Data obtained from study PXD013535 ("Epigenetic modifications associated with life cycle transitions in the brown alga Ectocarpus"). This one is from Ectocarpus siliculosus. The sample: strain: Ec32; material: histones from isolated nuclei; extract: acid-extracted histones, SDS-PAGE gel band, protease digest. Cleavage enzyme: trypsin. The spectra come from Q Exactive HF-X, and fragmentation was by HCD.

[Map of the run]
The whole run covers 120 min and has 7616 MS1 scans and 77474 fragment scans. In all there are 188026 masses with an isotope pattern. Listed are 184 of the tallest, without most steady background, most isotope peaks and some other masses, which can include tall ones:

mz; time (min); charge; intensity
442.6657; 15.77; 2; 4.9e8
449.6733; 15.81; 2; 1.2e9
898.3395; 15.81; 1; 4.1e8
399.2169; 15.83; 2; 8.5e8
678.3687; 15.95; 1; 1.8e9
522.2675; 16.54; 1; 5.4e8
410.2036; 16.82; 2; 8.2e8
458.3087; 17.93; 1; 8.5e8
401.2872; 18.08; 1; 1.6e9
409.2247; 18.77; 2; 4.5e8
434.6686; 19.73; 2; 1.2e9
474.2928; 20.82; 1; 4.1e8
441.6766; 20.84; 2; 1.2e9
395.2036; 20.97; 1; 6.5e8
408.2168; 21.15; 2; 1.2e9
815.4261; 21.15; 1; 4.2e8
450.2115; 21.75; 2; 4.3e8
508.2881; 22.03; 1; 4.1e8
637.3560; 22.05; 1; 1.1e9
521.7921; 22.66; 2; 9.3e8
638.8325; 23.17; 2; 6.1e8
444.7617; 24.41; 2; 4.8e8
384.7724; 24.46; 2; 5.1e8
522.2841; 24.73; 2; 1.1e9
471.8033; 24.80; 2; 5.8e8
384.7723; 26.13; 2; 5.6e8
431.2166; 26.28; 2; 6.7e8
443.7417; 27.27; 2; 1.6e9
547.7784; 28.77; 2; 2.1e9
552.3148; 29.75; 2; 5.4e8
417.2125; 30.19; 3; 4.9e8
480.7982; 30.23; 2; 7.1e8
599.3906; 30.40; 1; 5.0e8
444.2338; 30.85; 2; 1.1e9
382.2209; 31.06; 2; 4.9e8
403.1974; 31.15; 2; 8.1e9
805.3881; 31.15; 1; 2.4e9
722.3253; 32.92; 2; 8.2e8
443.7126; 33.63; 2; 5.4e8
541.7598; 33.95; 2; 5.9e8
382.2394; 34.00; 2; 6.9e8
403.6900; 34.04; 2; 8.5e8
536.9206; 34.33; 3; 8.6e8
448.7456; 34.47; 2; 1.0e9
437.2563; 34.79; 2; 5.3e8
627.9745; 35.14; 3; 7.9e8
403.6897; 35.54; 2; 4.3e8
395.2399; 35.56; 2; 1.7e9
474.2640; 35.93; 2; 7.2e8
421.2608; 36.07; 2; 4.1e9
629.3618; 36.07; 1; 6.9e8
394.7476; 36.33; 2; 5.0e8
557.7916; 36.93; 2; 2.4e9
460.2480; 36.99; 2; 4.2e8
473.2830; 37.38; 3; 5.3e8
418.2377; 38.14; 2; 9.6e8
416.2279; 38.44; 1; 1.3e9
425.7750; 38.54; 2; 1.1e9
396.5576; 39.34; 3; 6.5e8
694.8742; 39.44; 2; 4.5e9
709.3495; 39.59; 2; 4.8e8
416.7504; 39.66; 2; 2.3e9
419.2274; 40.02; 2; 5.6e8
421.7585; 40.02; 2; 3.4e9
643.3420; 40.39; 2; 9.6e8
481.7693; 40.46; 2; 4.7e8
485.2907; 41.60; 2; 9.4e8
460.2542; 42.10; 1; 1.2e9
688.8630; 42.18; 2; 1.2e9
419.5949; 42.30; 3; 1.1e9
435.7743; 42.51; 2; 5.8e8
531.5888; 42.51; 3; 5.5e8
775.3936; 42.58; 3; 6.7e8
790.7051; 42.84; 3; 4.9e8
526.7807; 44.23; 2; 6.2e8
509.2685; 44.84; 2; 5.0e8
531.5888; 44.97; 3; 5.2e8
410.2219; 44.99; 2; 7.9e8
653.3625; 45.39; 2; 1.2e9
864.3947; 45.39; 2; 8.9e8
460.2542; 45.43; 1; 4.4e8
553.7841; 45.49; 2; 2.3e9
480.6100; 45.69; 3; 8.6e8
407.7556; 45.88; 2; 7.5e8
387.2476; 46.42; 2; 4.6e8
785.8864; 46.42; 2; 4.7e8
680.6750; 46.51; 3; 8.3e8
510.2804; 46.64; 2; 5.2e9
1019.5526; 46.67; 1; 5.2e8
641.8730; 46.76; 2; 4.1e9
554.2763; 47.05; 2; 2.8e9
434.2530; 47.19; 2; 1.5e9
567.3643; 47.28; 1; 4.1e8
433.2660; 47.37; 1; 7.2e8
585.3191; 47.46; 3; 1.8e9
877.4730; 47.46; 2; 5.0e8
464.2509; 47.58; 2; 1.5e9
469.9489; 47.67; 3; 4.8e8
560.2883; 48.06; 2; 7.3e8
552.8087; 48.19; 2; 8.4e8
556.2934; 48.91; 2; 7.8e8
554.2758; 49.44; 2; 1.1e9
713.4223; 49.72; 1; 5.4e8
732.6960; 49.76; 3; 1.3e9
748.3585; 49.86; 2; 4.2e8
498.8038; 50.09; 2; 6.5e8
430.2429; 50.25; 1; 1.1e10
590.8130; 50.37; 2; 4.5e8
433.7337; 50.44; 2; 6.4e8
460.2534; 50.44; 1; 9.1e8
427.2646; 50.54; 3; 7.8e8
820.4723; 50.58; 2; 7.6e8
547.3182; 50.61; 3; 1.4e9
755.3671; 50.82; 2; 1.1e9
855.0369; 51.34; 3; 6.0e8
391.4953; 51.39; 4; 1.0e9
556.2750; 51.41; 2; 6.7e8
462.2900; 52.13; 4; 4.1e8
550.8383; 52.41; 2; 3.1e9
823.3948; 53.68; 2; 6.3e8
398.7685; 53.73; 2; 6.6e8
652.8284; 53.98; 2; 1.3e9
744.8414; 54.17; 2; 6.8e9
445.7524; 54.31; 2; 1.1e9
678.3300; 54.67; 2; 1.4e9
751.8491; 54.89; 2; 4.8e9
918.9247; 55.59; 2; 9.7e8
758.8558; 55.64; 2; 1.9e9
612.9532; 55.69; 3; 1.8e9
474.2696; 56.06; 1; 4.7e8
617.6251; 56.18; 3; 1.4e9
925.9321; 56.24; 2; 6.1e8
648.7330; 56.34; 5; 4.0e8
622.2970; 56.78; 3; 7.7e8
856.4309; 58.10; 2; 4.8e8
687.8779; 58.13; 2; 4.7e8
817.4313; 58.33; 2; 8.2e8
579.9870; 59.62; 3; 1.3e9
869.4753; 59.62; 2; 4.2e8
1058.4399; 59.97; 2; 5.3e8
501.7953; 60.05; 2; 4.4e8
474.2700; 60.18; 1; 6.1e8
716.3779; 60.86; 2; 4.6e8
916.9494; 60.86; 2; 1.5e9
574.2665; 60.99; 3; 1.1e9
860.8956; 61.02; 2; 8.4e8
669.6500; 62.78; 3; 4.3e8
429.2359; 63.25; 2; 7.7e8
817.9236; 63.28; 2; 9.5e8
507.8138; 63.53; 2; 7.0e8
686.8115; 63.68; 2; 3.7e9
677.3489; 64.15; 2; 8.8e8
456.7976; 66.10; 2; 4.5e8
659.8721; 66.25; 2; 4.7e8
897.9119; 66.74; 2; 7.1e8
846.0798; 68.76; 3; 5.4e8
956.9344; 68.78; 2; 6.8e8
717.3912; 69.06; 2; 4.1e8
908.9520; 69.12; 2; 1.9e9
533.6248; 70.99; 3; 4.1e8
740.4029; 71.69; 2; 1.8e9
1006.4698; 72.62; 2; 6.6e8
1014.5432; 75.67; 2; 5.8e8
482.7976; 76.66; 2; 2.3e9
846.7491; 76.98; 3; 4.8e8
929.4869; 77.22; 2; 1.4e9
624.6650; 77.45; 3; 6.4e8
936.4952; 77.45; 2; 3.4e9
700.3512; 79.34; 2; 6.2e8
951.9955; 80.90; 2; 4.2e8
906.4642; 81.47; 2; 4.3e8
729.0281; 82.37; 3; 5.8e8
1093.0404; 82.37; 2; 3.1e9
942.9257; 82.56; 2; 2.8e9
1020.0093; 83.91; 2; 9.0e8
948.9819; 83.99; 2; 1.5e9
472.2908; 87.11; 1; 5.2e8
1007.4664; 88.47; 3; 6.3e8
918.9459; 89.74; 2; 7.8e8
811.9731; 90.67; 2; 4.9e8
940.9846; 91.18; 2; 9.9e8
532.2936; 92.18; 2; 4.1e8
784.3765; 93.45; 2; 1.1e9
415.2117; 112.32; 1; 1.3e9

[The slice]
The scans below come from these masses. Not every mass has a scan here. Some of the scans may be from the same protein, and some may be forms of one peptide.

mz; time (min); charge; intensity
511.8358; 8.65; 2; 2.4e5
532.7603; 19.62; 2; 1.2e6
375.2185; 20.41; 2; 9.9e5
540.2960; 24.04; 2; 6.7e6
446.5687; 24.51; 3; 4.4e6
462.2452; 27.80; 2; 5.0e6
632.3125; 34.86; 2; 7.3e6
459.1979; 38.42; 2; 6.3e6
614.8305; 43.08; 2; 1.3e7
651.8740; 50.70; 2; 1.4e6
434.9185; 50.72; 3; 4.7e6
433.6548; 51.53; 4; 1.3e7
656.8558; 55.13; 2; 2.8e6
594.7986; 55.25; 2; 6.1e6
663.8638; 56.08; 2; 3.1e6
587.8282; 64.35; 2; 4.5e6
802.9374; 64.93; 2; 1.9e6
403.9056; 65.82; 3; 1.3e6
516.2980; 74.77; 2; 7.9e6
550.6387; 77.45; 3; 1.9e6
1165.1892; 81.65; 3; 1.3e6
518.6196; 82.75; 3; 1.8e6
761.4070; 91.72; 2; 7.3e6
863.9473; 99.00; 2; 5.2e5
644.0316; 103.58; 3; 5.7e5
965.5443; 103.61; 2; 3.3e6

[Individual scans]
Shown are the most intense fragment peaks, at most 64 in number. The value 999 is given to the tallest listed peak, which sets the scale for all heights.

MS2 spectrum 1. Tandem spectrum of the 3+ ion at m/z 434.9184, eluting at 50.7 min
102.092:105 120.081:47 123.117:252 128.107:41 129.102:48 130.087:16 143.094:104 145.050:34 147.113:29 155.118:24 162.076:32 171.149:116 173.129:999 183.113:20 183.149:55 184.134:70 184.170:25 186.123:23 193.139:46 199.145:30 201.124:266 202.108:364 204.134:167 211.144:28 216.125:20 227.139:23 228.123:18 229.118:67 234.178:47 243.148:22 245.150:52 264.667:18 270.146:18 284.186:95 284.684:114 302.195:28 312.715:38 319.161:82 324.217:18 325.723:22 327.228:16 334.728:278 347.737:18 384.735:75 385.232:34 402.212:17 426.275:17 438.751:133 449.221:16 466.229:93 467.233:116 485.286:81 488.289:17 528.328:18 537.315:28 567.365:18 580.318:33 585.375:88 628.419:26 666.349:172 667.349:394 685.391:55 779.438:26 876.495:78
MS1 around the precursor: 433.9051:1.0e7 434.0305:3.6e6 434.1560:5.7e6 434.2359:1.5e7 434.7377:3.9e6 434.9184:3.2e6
Proposed sequence: VVEVPLESFRK, very likely, 90%
Protein: Calcium/calmodulin-dependent protein kinase IV (PK, D8LEH8)
Assignments:
F immonium 120.08
y1-H2O 129.10
y1-NH3 130.09
y1 147.11
a2 171.15
b2 199.15
y7 2+ 438.75
y8 2+ 488.29
y4 537.32
y6 779.44
y7 876.50

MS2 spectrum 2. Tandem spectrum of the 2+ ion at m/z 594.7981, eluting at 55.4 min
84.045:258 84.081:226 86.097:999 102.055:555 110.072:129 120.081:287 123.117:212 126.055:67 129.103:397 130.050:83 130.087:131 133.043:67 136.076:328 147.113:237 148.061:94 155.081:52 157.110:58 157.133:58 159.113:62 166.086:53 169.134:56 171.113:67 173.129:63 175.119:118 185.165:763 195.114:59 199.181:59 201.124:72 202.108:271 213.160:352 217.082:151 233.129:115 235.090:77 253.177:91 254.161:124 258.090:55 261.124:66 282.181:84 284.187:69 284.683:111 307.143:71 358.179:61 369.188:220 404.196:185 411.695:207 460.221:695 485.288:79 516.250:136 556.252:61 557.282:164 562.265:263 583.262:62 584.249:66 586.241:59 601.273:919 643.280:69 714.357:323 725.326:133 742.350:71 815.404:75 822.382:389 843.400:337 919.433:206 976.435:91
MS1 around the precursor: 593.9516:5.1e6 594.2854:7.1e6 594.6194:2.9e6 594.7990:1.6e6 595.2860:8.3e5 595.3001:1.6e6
Proposed sequence: VLSVGFHDVSE, very likely, 90%
Protein: Calcium/calmodulin-dependent protein kinase IV (PK, D8LEH8)
Assignments:
E-H2O immonium 84.05
L/I immonium 86.10
E immonium 102.06
H immonium 110.07
F immonium 120.08
y1-H2O 130.05
y1 148.06
a2 185.17
b2 213.16
y2-H2O 217.08
y2 235.09
b3-H2O 282.18
y5 586.24
y9 976.44

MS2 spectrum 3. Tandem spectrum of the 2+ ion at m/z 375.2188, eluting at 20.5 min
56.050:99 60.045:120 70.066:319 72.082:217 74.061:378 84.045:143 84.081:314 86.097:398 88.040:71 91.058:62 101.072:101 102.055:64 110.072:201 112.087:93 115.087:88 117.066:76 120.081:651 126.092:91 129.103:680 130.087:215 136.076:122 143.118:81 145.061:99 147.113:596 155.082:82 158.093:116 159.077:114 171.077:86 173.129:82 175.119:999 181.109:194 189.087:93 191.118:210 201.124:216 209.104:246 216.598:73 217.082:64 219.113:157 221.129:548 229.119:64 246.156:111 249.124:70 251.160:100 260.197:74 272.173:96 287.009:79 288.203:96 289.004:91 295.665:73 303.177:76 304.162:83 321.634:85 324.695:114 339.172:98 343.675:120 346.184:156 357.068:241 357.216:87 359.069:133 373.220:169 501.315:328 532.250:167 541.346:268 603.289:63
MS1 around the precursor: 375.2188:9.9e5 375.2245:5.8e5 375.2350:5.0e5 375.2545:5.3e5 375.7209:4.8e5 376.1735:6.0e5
Proposed sequence: SLGVFAR, toss-up, 50%; else anything else, toss-up, 50%
Protein: Subunit of the Anaphase Promoting Complex (APC1, D8LGX9), if the peptide is right
Assignments:
a1 60.05
V immonium 72.08
L/I immonium 86.10
R-NH3 immonium 112.09
F immonium 120.08
y1-NH3 158.09
a2 173.13
y1 175.12
b2 201.12
y2 246.16
b4 357.22

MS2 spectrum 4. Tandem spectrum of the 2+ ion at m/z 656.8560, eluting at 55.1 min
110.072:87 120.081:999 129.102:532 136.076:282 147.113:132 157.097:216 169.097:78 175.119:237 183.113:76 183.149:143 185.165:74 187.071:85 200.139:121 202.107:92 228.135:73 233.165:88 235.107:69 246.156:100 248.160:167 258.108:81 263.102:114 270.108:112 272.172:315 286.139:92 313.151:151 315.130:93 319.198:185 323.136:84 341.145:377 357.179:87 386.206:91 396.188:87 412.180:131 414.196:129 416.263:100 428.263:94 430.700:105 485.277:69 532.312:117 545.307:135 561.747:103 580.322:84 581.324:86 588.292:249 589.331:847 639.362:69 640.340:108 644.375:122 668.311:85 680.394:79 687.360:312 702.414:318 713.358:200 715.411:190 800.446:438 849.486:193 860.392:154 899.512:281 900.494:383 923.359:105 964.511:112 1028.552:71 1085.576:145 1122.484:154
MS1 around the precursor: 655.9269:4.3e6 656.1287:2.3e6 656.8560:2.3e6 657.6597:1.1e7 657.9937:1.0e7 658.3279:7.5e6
Proposed sequence: VGAGEVLVC[Carbamidomethyl]GVPR, near certain, 99%
Protein: Calcium/calmodulin-dependent protein kinase IV (PK, D8LEH8)
Assignments:
a2 129.10
b2 157.10
y1 175.12
a3 200.14
b3 228.14
int AGE 258.11
y2 272.17
int GEV 286.14
int GAGE 315.13
int AGEV 357.18
a5 386.21
b5-H2O 396.19
b5 414.20
y4 428.26
y5 588.29
y6 687.36
y7 800.45
y8 899.51
y9 1028.55
y10 1085.58
Probable co-eluting peptide: KAPASSGGGM[Oxidation]FDFLGGGVATK (3+, m/z 657.66): y1 147.11, y2 248.16, y3 319.20, y6 532.31, y7 589.33, y8 702.41, b9 713.36, y9 849.49, b10 860.39, y10 964.51, b12 1122.48

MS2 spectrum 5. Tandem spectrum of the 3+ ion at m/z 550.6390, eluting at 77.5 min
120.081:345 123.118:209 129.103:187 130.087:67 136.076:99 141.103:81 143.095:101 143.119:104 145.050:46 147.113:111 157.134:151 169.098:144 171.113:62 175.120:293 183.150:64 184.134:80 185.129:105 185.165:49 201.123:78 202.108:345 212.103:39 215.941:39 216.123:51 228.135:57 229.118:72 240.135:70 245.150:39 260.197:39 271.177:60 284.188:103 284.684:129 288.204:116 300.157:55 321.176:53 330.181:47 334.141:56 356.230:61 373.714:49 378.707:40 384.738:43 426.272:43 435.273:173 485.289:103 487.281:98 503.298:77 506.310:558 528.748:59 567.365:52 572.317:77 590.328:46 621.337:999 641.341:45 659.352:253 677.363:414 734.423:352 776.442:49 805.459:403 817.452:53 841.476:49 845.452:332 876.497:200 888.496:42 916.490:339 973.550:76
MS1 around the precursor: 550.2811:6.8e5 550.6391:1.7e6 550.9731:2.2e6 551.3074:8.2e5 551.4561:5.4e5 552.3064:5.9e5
Proposed sequence: KGGLFSSPAALDAFLR, near certain, 99%
Protein: Calcium/calmodulin-dependent protein kinase IV (PK, D8LEH8)
Assignments:
F immonium 120.08
int GL-CO 143.12
int AL-CO 157.13
b2-NH3 169.10
int GL 171.11
y1 175.12
int AL 185.13
int LD-CO 201.12
int GGL 228.14
int LD 229.12
int PAA 240.14
y2-NH3 271.18
y2 288.20
int ALD 300.16
b7-H2O 2+ 330.18
int DAF 334.14
b4 356.23
b8-H2O 2+ 378.71
y3 435.27
b5-H2O 485.29
y9 2+ 487.28
b5 503.30
y4 506.31
b6-H2O 572.32
b6 590.33
y5 621.34
b7-H2O 659.35
b7 677.36
y6 734.42
y7 805.46
b9 845.45
y8 876.50
a10 888.50
b10 916.49
y9 973.55

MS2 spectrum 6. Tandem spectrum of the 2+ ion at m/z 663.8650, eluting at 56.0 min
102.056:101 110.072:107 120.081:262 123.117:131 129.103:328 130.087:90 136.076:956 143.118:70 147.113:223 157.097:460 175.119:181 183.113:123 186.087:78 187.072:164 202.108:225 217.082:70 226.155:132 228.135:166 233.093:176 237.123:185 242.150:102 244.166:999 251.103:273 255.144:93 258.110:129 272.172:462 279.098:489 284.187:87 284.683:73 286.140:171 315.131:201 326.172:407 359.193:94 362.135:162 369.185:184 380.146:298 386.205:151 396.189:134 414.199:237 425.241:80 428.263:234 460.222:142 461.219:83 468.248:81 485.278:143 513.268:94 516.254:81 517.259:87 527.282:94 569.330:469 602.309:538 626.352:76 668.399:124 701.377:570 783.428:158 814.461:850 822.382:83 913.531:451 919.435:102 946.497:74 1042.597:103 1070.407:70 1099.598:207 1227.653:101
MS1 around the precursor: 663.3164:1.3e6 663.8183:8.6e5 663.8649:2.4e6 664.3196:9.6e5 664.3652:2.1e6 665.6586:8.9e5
Against scan 4, the neutral mass is about 14.02 Da heavier. The peaks in common include that scan's b2, b3, b5, y1, y2 and y4. Shifted by that mass: scan 4's y5 to 602.31, y6 to 701.38, y7 to 814.46, y8 to 913.53, y10 to 1099.60.
Proposed sequence: VGAGEVLVC[Propionamide]GVPR, very likely, 90%
Protein: Calcium/calmodulin-dependent protein kinase IV (PK, D8LEH8)
Assignments:
E immonium 102.06
a2 129.10
b2 157.10
y1 175.12
int GAG 186.09
b3 228.14
y2-NH3 255.14
int AGE 258.11
y2 272.17
int GEV 286.14
int GAGE 315.13
a5 386.21
b5-H2O 396.19
b5 414.20
y4 428.26
b6 513.27
y5 602.31
b7 626.35
y6 701.38
y7 814.46
y8 913.53
y10 1099.60
y12 1227.65

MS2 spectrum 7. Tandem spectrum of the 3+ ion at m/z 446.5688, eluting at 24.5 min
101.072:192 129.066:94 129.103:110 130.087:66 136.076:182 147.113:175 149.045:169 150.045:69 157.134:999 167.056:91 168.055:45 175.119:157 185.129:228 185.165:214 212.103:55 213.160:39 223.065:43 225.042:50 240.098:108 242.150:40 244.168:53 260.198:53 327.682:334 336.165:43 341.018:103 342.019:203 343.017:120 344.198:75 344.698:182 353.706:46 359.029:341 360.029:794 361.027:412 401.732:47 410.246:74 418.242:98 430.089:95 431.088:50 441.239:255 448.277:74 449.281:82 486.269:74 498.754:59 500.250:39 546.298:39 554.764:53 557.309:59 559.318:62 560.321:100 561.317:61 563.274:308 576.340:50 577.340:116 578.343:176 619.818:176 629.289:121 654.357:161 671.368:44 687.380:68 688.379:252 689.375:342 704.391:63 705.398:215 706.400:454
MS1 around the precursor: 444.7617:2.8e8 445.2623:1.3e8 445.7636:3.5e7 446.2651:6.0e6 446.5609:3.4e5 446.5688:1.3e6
Proposed sequence: VIEDARDNLHR, very likely, 90%
Protein: ENTH domain-containing protein (Esi_0080_0032, D7G799)
Assignments:
y1 175.12
a2 185.17
b2 213.16
y7 2+ 441.24
y8 2+ 498.75
y9-NH3 2+ 554.76
y9 2+ 563.27
y10 2+ 619.82

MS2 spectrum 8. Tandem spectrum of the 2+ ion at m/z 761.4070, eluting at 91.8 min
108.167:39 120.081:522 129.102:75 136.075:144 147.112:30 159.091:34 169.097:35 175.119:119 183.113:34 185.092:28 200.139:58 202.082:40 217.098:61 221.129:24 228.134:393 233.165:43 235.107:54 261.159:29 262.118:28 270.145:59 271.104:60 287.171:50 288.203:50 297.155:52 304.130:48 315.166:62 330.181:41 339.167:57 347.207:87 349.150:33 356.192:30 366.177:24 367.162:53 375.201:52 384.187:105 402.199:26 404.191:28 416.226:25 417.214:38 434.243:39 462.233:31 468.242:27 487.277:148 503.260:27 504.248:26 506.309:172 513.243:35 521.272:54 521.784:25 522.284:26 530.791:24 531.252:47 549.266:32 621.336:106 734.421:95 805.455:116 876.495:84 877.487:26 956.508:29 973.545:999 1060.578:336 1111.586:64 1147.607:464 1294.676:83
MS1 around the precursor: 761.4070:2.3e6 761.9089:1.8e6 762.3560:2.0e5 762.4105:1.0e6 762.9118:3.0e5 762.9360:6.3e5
Relative to scan 5, this peptide measures about 128.10 Da lighter. The peaks in common include scan 5's y2, y4, y5, y6, y7, y8, y9 and y9 2+. Moved by the same mass: that scan's b4 to 228.13 (b3 here), b5 to 375.20 (b4 here), b6 to 462.23 (b5 here), b7 to 549.27 (b6 here).
Proposed sequence: GGLFSSPAALDAFLR, near certain, 99%
Protein: Calcium/calmodulin-dependent protein kinase IV (PK, D8LEH8)
Assignments:
F immonium 120.08
int PA 169.10
y1 175.12
int SP 185.09
a3 200.14
int FS-H2O 217.10
b3 228.13
int LF-CO 233.17
int FS 235.11
int LF 261.16
y2 288.20
a4 347.21
b4 375.20
b5 462.23
int PAALD 468.24
y9 2+ 487.28
y4 506.31
a6 521.27
y10-H2O 2+ 521.78
y10-NH3 2+ 522.28
y10 2+ 530.79
b6-H2O 531.25
b6 549.27
y5 621.34
y6 734.42
y7 805.46
y8 876.50
y9 973.55
y10 1060.58
y11 1147.61
y12 1294.68

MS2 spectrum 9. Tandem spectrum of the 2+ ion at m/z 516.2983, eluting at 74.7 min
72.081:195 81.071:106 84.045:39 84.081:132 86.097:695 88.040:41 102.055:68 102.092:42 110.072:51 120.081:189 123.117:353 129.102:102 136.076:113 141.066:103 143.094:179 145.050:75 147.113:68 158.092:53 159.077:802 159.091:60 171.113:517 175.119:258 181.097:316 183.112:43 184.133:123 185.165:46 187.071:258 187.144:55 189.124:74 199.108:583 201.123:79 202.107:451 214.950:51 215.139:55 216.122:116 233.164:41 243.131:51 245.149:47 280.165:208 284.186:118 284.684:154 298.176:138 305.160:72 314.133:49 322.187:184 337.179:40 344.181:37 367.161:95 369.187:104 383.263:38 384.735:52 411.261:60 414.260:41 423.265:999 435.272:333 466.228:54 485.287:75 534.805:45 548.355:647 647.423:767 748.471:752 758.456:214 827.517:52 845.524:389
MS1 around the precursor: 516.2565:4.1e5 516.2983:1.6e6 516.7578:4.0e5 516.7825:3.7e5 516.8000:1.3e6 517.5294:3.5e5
Proposed sequence: DAPTVLLFR, near certain, 99%
Protein: Calcium/calmodulin-dependent protein kinase IV (PK, D8LEH8)
Assignments:
V immonium 72.08
L/I immonium 86.10
a1 88.04
F immonium 120.08
y1-NH3 158.09
a2 159.08
int PT-CO 171.11
y1 175.12
int PT-H2O 181.10
int TV-H2O 183.11
b2 187.07
int PT 199.11
int TV 201.12
int PTV-H2O 280.17
int PTV 298.18
y2-NH3 305.16
y2 322.19
b4-H2O 367.16
int PTVL 411.26
y7-H2O 2+ 414.26
y7 2+ 423.27
y3 435.27
b5-H2O 466.23
y4 548.36
y5 647.42
y6 748.47
y7-H2O 827.52
y7 845.52

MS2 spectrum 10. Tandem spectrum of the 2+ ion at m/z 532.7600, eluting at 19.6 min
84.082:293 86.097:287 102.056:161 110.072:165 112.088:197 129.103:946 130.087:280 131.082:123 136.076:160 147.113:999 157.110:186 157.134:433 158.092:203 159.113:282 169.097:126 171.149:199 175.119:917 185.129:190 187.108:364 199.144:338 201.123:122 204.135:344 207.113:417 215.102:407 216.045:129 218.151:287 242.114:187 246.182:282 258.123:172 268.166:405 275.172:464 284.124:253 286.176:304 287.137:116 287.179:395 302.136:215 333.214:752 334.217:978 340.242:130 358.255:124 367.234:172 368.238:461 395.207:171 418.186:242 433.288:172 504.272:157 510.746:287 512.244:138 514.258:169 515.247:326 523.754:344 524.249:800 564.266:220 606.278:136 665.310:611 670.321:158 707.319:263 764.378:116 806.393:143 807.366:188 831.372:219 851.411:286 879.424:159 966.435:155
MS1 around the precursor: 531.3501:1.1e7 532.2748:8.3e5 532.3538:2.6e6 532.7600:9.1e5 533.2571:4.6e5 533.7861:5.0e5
Proposed sequence: RTPGEEYGR, near certain, 99%
Protein: Calcium/calmodulin-dependent protein kinase IV (PK, D8LEH8)
Assignments:
E immonium 102.06
R-NH3 immonium 112.09
Y immonium 136.08
y1-H2O 157.11
y1-NH3 158.09
y1 175.12
y3 395.21
precursor-H2O 2+ 523.75
y4 524.25
b6 670.32
y7 807.37

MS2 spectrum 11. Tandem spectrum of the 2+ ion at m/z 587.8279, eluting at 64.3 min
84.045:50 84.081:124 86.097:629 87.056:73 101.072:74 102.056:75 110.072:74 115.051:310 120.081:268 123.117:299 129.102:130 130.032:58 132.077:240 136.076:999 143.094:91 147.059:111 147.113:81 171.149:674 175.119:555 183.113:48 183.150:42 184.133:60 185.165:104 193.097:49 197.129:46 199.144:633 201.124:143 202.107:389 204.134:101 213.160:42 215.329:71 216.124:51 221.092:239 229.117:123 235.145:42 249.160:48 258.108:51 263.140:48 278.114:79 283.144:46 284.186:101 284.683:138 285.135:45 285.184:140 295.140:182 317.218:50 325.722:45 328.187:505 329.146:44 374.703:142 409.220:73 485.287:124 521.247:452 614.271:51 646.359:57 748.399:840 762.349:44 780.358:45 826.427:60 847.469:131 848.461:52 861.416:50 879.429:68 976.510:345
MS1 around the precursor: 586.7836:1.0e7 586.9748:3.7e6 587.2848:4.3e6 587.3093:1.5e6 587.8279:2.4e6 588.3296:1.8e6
Compared with scan 1, the neutral mass is about 128.09 Da lighter. The peaks in common include that scan's b2. Moved by the same mass, divided by the ion's charge: scan 1's y4 to 409.22 (y3 here), y7 to 748.40 (y6 here), y7 2+ to 374.70 (y6 2+ here).
Proposed sequence: VVEVPLESFR, near certain, 98%
Protein: Calcium/calmodulin-dependent protein kinase IV (PK, D8LEH8)
Assignments:
E-H2O immonium 84.05
L/I immonium 86.10
E immonium 102.06
F immonium 120.08
a2 171.15
y1 175.12
int VP 197.13
b2 199.14
int VE-CO 201.12
int VE 229.12
b3 328.19
y6 2+ 374.70
y3 409.22
y6 748.40
y7 847.47
y8 976.51

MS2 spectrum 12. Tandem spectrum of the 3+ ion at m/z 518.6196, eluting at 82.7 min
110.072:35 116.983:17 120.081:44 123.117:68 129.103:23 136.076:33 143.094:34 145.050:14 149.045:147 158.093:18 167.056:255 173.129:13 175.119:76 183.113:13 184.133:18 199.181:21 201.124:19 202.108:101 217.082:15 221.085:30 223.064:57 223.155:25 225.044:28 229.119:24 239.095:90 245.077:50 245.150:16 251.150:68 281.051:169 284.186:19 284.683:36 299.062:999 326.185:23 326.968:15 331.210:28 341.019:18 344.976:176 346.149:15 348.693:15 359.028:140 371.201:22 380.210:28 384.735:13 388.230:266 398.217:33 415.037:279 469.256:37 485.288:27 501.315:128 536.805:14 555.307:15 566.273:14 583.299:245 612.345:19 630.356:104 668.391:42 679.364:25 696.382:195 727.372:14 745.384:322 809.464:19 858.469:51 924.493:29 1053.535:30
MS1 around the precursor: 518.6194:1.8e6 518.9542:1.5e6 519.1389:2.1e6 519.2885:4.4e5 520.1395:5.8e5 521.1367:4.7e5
Proposed sequence: HLFANLLDELGGVR, near certain, 99%
Protein: Calcium/calmodulin-dependent protein kinase IV (PK, D8LEH8)
Assignments:
H immonium 110.07
F immonium 120.08
y1-NH3 158.09
y1 175.12
a2 223.16
b2 251.15
y3 331.21
b6 2+ 348.69
y4-NH3 371.20
b3-H2O 380.21
y4 388.23
b3 398.22
b4 469.26
y5 501.32
a5 555.31
b5-NH3 566.27
b5 583.30
y6-H2O 612.35
y6 630.36
a6 668.39
b6 696.38
y7-H2O 727.37
y7 745.38
b7 809.46
y8 858.47
b8 924.49
b9 1053.54

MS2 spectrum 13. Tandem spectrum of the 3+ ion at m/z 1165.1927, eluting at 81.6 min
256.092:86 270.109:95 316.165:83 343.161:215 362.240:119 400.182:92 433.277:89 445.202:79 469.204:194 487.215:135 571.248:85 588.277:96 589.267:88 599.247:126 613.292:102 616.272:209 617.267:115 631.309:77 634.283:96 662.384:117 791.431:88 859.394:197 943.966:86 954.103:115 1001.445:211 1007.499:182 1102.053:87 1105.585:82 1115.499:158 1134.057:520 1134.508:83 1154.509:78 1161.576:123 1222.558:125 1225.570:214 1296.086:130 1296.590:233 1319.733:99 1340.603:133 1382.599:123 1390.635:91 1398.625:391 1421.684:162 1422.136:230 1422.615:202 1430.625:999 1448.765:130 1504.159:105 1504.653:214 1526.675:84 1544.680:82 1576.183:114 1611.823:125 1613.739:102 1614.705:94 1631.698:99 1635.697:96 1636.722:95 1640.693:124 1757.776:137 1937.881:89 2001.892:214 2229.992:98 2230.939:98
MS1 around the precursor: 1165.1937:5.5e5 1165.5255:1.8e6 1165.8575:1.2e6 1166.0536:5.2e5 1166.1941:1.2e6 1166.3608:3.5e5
Proposed sequence: unassigned

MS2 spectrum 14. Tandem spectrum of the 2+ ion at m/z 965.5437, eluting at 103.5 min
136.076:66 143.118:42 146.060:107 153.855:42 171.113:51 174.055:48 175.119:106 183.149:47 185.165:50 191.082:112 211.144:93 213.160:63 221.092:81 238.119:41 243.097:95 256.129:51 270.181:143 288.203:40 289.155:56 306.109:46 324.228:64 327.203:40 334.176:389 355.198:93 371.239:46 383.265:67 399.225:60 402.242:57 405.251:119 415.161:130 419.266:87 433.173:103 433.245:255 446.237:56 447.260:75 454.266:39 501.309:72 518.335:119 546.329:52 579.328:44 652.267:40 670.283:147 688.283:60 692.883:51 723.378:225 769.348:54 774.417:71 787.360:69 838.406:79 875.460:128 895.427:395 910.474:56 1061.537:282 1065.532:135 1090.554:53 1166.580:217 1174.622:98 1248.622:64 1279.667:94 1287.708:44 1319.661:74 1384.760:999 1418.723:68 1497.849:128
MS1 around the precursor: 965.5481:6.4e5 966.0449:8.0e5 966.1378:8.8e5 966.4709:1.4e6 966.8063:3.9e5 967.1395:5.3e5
Proposed sequence: YGIVLPLIWTSLQSPSR, near certain, 99%
Protein: ENTH domain-containing protein (Esi_0080_0032, D7G799)
Assignments:
Y immonium 136.08
int GI-CO 143.12
int GI 171.11
y1 175.12
int LP-CO 183.15
int IV-CO 185.17
int LP 211.14
int IV 213.16
b2 221.09
int GIV 270.18
int LPL 324.23
b3 334.18
int GIVL 383.27
a4 405.25
b4 433.25
y4 446.24
a5 518.34
b5 546.33
y12 2+ 692.88
y7 774.42
y8 875.46
y9 1061.54
y10 1174.62
y11 1287.71
y12 1384.76
y13 1497.85

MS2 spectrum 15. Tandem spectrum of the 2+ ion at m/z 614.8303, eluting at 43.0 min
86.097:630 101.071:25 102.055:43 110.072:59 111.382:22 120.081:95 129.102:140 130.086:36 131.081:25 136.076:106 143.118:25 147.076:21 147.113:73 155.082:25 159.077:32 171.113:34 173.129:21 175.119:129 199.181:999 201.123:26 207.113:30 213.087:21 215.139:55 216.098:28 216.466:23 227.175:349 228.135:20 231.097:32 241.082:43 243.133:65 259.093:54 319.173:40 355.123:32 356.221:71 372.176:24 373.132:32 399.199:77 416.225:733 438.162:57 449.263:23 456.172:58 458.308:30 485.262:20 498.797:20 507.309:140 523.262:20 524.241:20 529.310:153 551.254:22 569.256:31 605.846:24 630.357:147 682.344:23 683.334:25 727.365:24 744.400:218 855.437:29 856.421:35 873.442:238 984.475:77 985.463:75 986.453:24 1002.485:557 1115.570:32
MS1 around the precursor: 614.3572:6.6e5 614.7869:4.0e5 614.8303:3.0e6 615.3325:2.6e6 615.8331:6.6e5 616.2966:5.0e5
Proposed sequence: LIEENTLPGSR, near certain, 99%
Protein: Calcium/calmodulin-dependent protein kinase IV (PK, D8LEH8)
Assignments:
L/I immonium 86.10
E immonium 102.06
int PG 155.08
y1 175.12
a2 199.18
int TL 215.14
int NT 216.10
b2 227.18
int EE-CO 231.10
int EE-H2O 241.08
int IE 243.13
int EE 259.09
y3 319.17
b3 356.22
int IEE 372.18
y4-NH3 399.20
y4 416.23
b4 485.26
y5 529.31
y6 630.36
b6-H2O 682.34
y7 744.40
y8-H2O 855.44
y8-NH3 856.42
y8 873.44
y9-H2O 984.48
y9-NH3 985.46
y9 1002.49
y10 1115.57

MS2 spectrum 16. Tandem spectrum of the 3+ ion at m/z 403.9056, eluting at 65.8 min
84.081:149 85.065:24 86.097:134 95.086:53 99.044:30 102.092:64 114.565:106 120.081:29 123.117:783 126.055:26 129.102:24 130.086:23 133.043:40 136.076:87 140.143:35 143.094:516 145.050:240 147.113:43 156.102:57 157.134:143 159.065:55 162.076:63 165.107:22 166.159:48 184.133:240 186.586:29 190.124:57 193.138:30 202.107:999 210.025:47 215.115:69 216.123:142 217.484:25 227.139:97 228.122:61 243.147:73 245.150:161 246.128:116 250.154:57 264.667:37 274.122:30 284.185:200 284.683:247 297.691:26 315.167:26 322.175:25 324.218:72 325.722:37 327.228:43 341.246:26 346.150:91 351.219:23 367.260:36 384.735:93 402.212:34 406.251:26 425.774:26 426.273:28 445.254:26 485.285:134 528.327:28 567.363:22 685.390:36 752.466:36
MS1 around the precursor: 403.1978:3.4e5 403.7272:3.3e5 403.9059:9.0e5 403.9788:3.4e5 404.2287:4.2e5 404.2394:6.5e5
Proposed sequence: no confident match

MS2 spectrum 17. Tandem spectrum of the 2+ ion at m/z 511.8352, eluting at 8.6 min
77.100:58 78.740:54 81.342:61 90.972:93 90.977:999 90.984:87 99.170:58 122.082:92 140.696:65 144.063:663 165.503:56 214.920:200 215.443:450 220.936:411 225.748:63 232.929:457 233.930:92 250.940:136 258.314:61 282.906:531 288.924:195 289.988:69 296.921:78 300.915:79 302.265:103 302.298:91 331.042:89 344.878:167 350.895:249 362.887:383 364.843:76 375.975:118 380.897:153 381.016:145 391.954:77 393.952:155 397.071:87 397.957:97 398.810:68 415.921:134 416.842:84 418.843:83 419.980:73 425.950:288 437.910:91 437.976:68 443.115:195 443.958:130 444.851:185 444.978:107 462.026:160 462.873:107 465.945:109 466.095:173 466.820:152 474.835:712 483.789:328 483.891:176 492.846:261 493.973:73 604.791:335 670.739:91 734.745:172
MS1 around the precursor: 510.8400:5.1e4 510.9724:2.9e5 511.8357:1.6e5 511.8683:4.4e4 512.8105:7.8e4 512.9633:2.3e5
Proposed sequence: not identified

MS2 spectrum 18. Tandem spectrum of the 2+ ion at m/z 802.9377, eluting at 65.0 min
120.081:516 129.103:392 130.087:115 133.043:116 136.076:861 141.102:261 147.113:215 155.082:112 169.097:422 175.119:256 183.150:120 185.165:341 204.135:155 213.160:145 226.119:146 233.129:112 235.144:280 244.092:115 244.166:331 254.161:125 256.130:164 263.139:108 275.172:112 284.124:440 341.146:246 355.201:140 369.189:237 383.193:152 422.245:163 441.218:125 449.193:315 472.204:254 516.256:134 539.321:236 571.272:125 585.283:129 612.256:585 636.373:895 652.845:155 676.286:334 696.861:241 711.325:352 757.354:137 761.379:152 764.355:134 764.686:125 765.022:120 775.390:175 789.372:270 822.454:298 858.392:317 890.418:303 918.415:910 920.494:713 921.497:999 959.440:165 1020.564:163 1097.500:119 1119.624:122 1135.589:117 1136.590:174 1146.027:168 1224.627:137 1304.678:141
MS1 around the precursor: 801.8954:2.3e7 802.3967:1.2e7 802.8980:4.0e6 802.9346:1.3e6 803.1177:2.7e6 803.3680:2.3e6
Proposed sequence: LVPASTDVWPPPTPK, near certain, 99%
Protein: Calcium/calmodulin-dependent protein kinase IV (PK, D8LEH8)
Assignments:
y1-H2O 129.10
y1-NH3 130.09
y1 147.11
a2 185.17
b2 213.16
y2 244.17
y5 539.32
y6 636.37
y13 2+ 696.86
y7 822.45
y11 1224.63

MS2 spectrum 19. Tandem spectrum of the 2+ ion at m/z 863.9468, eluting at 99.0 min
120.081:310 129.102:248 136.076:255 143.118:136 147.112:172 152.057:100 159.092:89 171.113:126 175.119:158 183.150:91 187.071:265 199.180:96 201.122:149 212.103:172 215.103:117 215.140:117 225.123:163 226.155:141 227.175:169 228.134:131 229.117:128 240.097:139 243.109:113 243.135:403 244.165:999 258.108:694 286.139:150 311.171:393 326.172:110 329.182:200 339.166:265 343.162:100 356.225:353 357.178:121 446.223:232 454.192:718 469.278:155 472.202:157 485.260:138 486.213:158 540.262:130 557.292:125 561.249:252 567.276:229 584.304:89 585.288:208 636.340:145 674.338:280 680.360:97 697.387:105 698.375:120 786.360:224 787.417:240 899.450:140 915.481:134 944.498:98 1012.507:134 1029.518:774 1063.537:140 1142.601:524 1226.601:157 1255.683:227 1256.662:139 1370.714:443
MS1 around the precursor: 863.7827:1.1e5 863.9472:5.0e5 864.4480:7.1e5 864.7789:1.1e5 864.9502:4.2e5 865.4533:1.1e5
Proposed sequence: EGAVDLINQLLDSDPK, near certain, 99%
Protein: Calcium/calmodulin-dependent protein kinase IV (PK, D8LEH8)
Assignments:
y1-H2O 129.10
int AV-CO 143.12
y1 147.11
int AV 171.11
b2 187.07
int LI-CO 199.18
int DL-CO 201.12
int VD 215.10
y2-H2O 226.16
int LI 227.18
int IN 228.13
int DL 229.12
b3-H2O 240.10
int NQ 243.11
y2 244.17
b3 258.11
int AVD 286.14
a4 329.18
b4-H2O 339.17
int GAVD 343.16
b4 357.18
y4 446.22
b5-H2O 454.19
int LINQ 469.28
b5 472.20
a6 557.29
y5 561.25
b6-H2O 567.28
b6 585.29
y6 674.34
b7-H2O 680.36
b7 698.38
y7 787.42
y8 915.48
y9 1029.52
y10 1142.60
y11 1255.68
y12 1370.71

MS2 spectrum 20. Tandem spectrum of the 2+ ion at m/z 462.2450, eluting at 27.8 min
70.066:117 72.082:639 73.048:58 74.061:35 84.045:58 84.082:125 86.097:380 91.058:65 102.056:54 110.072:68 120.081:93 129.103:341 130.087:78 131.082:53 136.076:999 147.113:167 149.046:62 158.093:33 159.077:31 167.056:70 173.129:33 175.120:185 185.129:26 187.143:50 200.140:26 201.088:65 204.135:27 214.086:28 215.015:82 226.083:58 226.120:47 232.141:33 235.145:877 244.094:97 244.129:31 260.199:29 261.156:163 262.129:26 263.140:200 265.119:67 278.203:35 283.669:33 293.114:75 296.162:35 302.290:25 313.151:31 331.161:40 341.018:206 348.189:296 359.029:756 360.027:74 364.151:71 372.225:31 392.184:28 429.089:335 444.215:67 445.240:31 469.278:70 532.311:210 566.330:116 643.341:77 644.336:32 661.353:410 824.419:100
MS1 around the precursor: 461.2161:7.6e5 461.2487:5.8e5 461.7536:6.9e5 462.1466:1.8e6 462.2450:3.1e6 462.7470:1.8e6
Proposed sequence: VYEALSNK, near certain, 99%
Protein: ENTH domain-containing protein (Esi_0080_0032, D7G799)
Assignments:
V immonium 72.08
E-H2O immonium 84.05
K-NH3 immonium 84.08
L/I immonium 86.10
E immonium 102.06
y1-H2O 129.10
y1-NH3 130.09
Y immonium 136.08
y1 147.11
int AL 185.13
int EA 201.09
a2 235.15
y2-NH3 244.13
y2 261.16
b2 263.14
int YE-CO 265.12
int YE 293.11
y3-NH3 331.16
y3 348.19
int YEA 364.15
b3 392.18
y5 532.31
y6-H2O 643.34
y6 661.35
y7 824.42

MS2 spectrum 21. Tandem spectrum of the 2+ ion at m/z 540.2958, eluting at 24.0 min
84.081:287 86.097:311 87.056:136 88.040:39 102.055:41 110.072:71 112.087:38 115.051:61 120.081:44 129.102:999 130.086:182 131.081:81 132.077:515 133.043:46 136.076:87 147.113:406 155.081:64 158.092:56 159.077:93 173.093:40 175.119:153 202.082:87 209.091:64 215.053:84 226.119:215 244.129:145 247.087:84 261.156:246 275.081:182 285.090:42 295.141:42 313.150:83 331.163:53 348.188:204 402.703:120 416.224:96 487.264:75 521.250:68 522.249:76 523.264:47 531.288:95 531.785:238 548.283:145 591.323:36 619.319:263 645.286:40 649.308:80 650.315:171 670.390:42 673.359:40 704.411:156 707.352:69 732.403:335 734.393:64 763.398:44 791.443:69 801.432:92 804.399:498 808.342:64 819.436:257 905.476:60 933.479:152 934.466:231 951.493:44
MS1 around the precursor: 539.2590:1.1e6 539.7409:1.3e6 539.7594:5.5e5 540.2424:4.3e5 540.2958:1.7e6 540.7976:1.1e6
Compared with scan 20, the neutral mass is about 156.10 Da heavier. The peaks in common include scan 20's y1, y2 and y3. Moved by the same mass: that scan's b3 to 548.28 (b4 here).
Proposed sequence: RVYEALSNK, near certain, 99%
Protein: ENTH domain-containing protein (Esi_0080_0032, D7G799)
Assignments:
K-NH3 immonium 84.08
L/I immonium 86.10
N immonium 87.06
E immonium 102.06
R-NH3 immonium 112.09
y1-H2O 129.10
y1-NH3 130.09
Y immonium 136.08
y1 147.11
y2-NH3 244.13
y2 261.16
y3-NH3 331.16
y3 348.19
precursor-H2O 2+ 531.29
precursor-NH3 2+ 531.79
b4 548.28
a5 591.32
b5 619.32
a6 704.41
b6 732.40
a7 791.44
b7-H2O 801.43
b7 819.44
y8-H2O 905.48
b8 933.48

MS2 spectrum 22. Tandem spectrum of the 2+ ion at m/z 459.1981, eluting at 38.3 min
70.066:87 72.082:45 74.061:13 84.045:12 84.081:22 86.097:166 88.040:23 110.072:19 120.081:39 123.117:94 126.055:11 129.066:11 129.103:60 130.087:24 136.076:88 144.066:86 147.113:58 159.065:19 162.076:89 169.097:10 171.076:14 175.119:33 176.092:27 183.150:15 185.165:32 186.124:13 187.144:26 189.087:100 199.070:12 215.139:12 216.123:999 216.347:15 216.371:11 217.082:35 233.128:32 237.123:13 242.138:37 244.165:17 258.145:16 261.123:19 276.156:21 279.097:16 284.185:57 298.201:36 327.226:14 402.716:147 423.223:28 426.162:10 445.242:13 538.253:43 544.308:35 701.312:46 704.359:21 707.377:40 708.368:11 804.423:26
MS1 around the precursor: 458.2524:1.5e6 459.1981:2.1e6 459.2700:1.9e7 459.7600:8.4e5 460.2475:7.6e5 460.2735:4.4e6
Proposed sequence: DTYDFEK, near certain, 99%
Protein: ENTH domain-containing protein (Esi_0080_0032, D7G799)
Assignments:
T immonium 74.06
E-H2O immonium 84.05
K-NH3 immonium 84.08
a1 88.04
F immonium 120.08
y1-H2O 129.10
y1-NH3 130.09
Y immonium 136.08
y1 147.11
a2 189.09
b2-H2O 199.07
b2 217.08
y2-H2O 258.15
y2 276.16
y3 423.22
y4 538.25
y5 701.31
Probable co-eluting peptide: IPYVNSPK (2+, m/z 459.26): y2 244.17, y4 445.24, y5 544.31, y6 707.38, y7 804.42

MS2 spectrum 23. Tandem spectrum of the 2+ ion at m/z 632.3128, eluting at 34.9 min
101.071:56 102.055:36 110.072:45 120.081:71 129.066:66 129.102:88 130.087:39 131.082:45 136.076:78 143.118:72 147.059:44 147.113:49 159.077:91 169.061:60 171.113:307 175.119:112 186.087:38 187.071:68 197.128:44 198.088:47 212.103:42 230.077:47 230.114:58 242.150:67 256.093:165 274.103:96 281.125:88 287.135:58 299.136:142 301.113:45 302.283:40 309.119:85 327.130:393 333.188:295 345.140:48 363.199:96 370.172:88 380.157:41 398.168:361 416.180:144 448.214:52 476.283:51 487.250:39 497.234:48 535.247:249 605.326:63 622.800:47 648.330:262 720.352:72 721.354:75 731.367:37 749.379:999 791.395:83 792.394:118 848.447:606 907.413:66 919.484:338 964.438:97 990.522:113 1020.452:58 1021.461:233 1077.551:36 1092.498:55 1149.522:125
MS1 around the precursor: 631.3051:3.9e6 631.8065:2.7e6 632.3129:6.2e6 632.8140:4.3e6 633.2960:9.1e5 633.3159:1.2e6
Proposed sequence: EGSAAVTLSDGTR, near certain, 99%
Protein: Calcium/calmodulin-dependent protein kinase IV (PK, D8LEH8)
Assignments:
a1 102.06
a2 159.08
b2-H2O 169.06
y1 175.12
b2 187.07
int SAA-H2O 212.10
int SAA 230.11
b3-H2O 256.09
b3 274.10
int GSAA 287.14
b4-H2O 327.13
y3 333.19
b4 345.14
b5-H2O 398.17
b5 416.18
y4 448.21
y10-NH3 2+ 487.25
b6-H2O 497.23
y5 535.25
y6 648.33
y7-H2O 731.37
y7 749.38
y8 848.45
y9 919.48
y10 990.52
y11 1077.55
Probable co-eluting peptide: LGAGGDADEISTR (2+, m/z 631.31): b2 171.11, b3 242.15, y3 363.20, y4 476.28, y5 605.33, y6 720.35, y10 1020.45

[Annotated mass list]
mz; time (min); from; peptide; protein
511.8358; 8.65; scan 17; unknown; -
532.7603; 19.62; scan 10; RTPGEEYGR; Calcium/calmodulin-dependent protein kinase IV (D8LEH8)
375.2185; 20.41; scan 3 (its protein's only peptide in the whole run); SLGVFAR (only a guess); APC1, if the peptide is right (rests on one peptide)
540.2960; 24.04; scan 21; RVYEALSNK; ENTH domain-containing protein (D7G799)
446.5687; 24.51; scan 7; VIEDARDNLHR; ENTH domain-containing protein (D7G799)
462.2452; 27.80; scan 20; VYEALSNK; ENTH domain-containing protein (D7G799)
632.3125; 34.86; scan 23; EGSAAVTLSDGTR; Calcium/calmodulin-dependent protein kinase IV (D8LEH8)
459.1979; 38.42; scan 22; DTYDFEK; ENTH domain-containing protein (D7G799)
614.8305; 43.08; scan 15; LIEENTLPGSR; Calcium/calmodulin-dependent protein kinase IV (D8LEH8)
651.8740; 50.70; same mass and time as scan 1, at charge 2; VVEVPLESFRK; Calcium/calmodulin-dependent protein kinase IV (D8LEH8)
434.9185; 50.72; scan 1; VVEVPLESFRK; Calcium/calmodulin-dependent protein kinase IV (D8LEH8)
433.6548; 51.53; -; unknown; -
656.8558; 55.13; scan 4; VGAGEVLVC[Carbamidomethyl]GVPR; Calcium/calmodulin-dependent protein kinase IV (D8LEH8)
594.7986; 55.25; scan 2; VLSVGFHDVSE; Calcium/calmodulin-dependent protein kinase IV (D8LEH8)
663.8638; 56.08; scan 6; VGAGEVLVC[Propionamide]GVPR; Calcium/calmodulin-dependent protein kinase IV (D8LEH8)
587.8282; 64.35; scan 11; VVEVPLESFR; Calcium/calmodulin-dependent protein kinase IV (D8LEH8)
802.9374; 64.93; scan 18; LVPASTDVWPPPTPK; Calcium/calmodulin-dependent protein kinase IV (D8LEH8)
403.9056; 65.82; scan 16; unknown; -
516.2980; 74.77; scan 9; DAPTVLLFR; Calcium/calmodulin-dependent protein kinase IV (D8LEH8)
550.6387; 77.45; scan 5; KGGLFSSPAALDAFLR; Calcium/calmodulin-dependent protein kinase IV (D8LEH8)
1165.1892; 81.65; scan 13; unknown; -
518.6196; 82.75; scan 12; HLFANLLDELGGVR; Calcium/calmodulin-dependent protein kinase IV (D8LEH8)
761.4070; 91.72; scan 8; GGLFSSPAALDAFLR; Calcium/calmodulin-dependent protein kinase IV (D8LEH8)
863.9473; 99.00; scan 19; EGAVDLINQLLDSDPK; Calcium/calmodulin-dependent protein kinase IV (D8LEH8)
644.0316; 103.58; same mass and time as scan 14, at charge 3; YGIVLPLIWTSLQSPSR; ENTH domain-containing protein (D7G799)
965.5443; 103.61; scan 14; YGIVLPLIWTSLQSPSR; ENTH domain-containing protein (D7G799)

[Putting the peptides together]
- Scans 1, 2, 4, 5, 6, 8, 9, 10, 11, 12, 15, 18, 19 and 23: 13 peptides of Calcium/calmodulin-dependent protein kinase IV (PK, D8LEH8). These scans cover residues 289-304, 602-610, 640-653, 671-681, 684-698, 729-750, 753-765 and 782-818 of its 818 residues.
- Scans 7, 14, 20, 21 and 22: 5 peptides of ENTH domain-containing protein (Esi_0080_0032, D7G799). These scans cover residues 64-72, 87-110 and 133-143 of its 153 residues.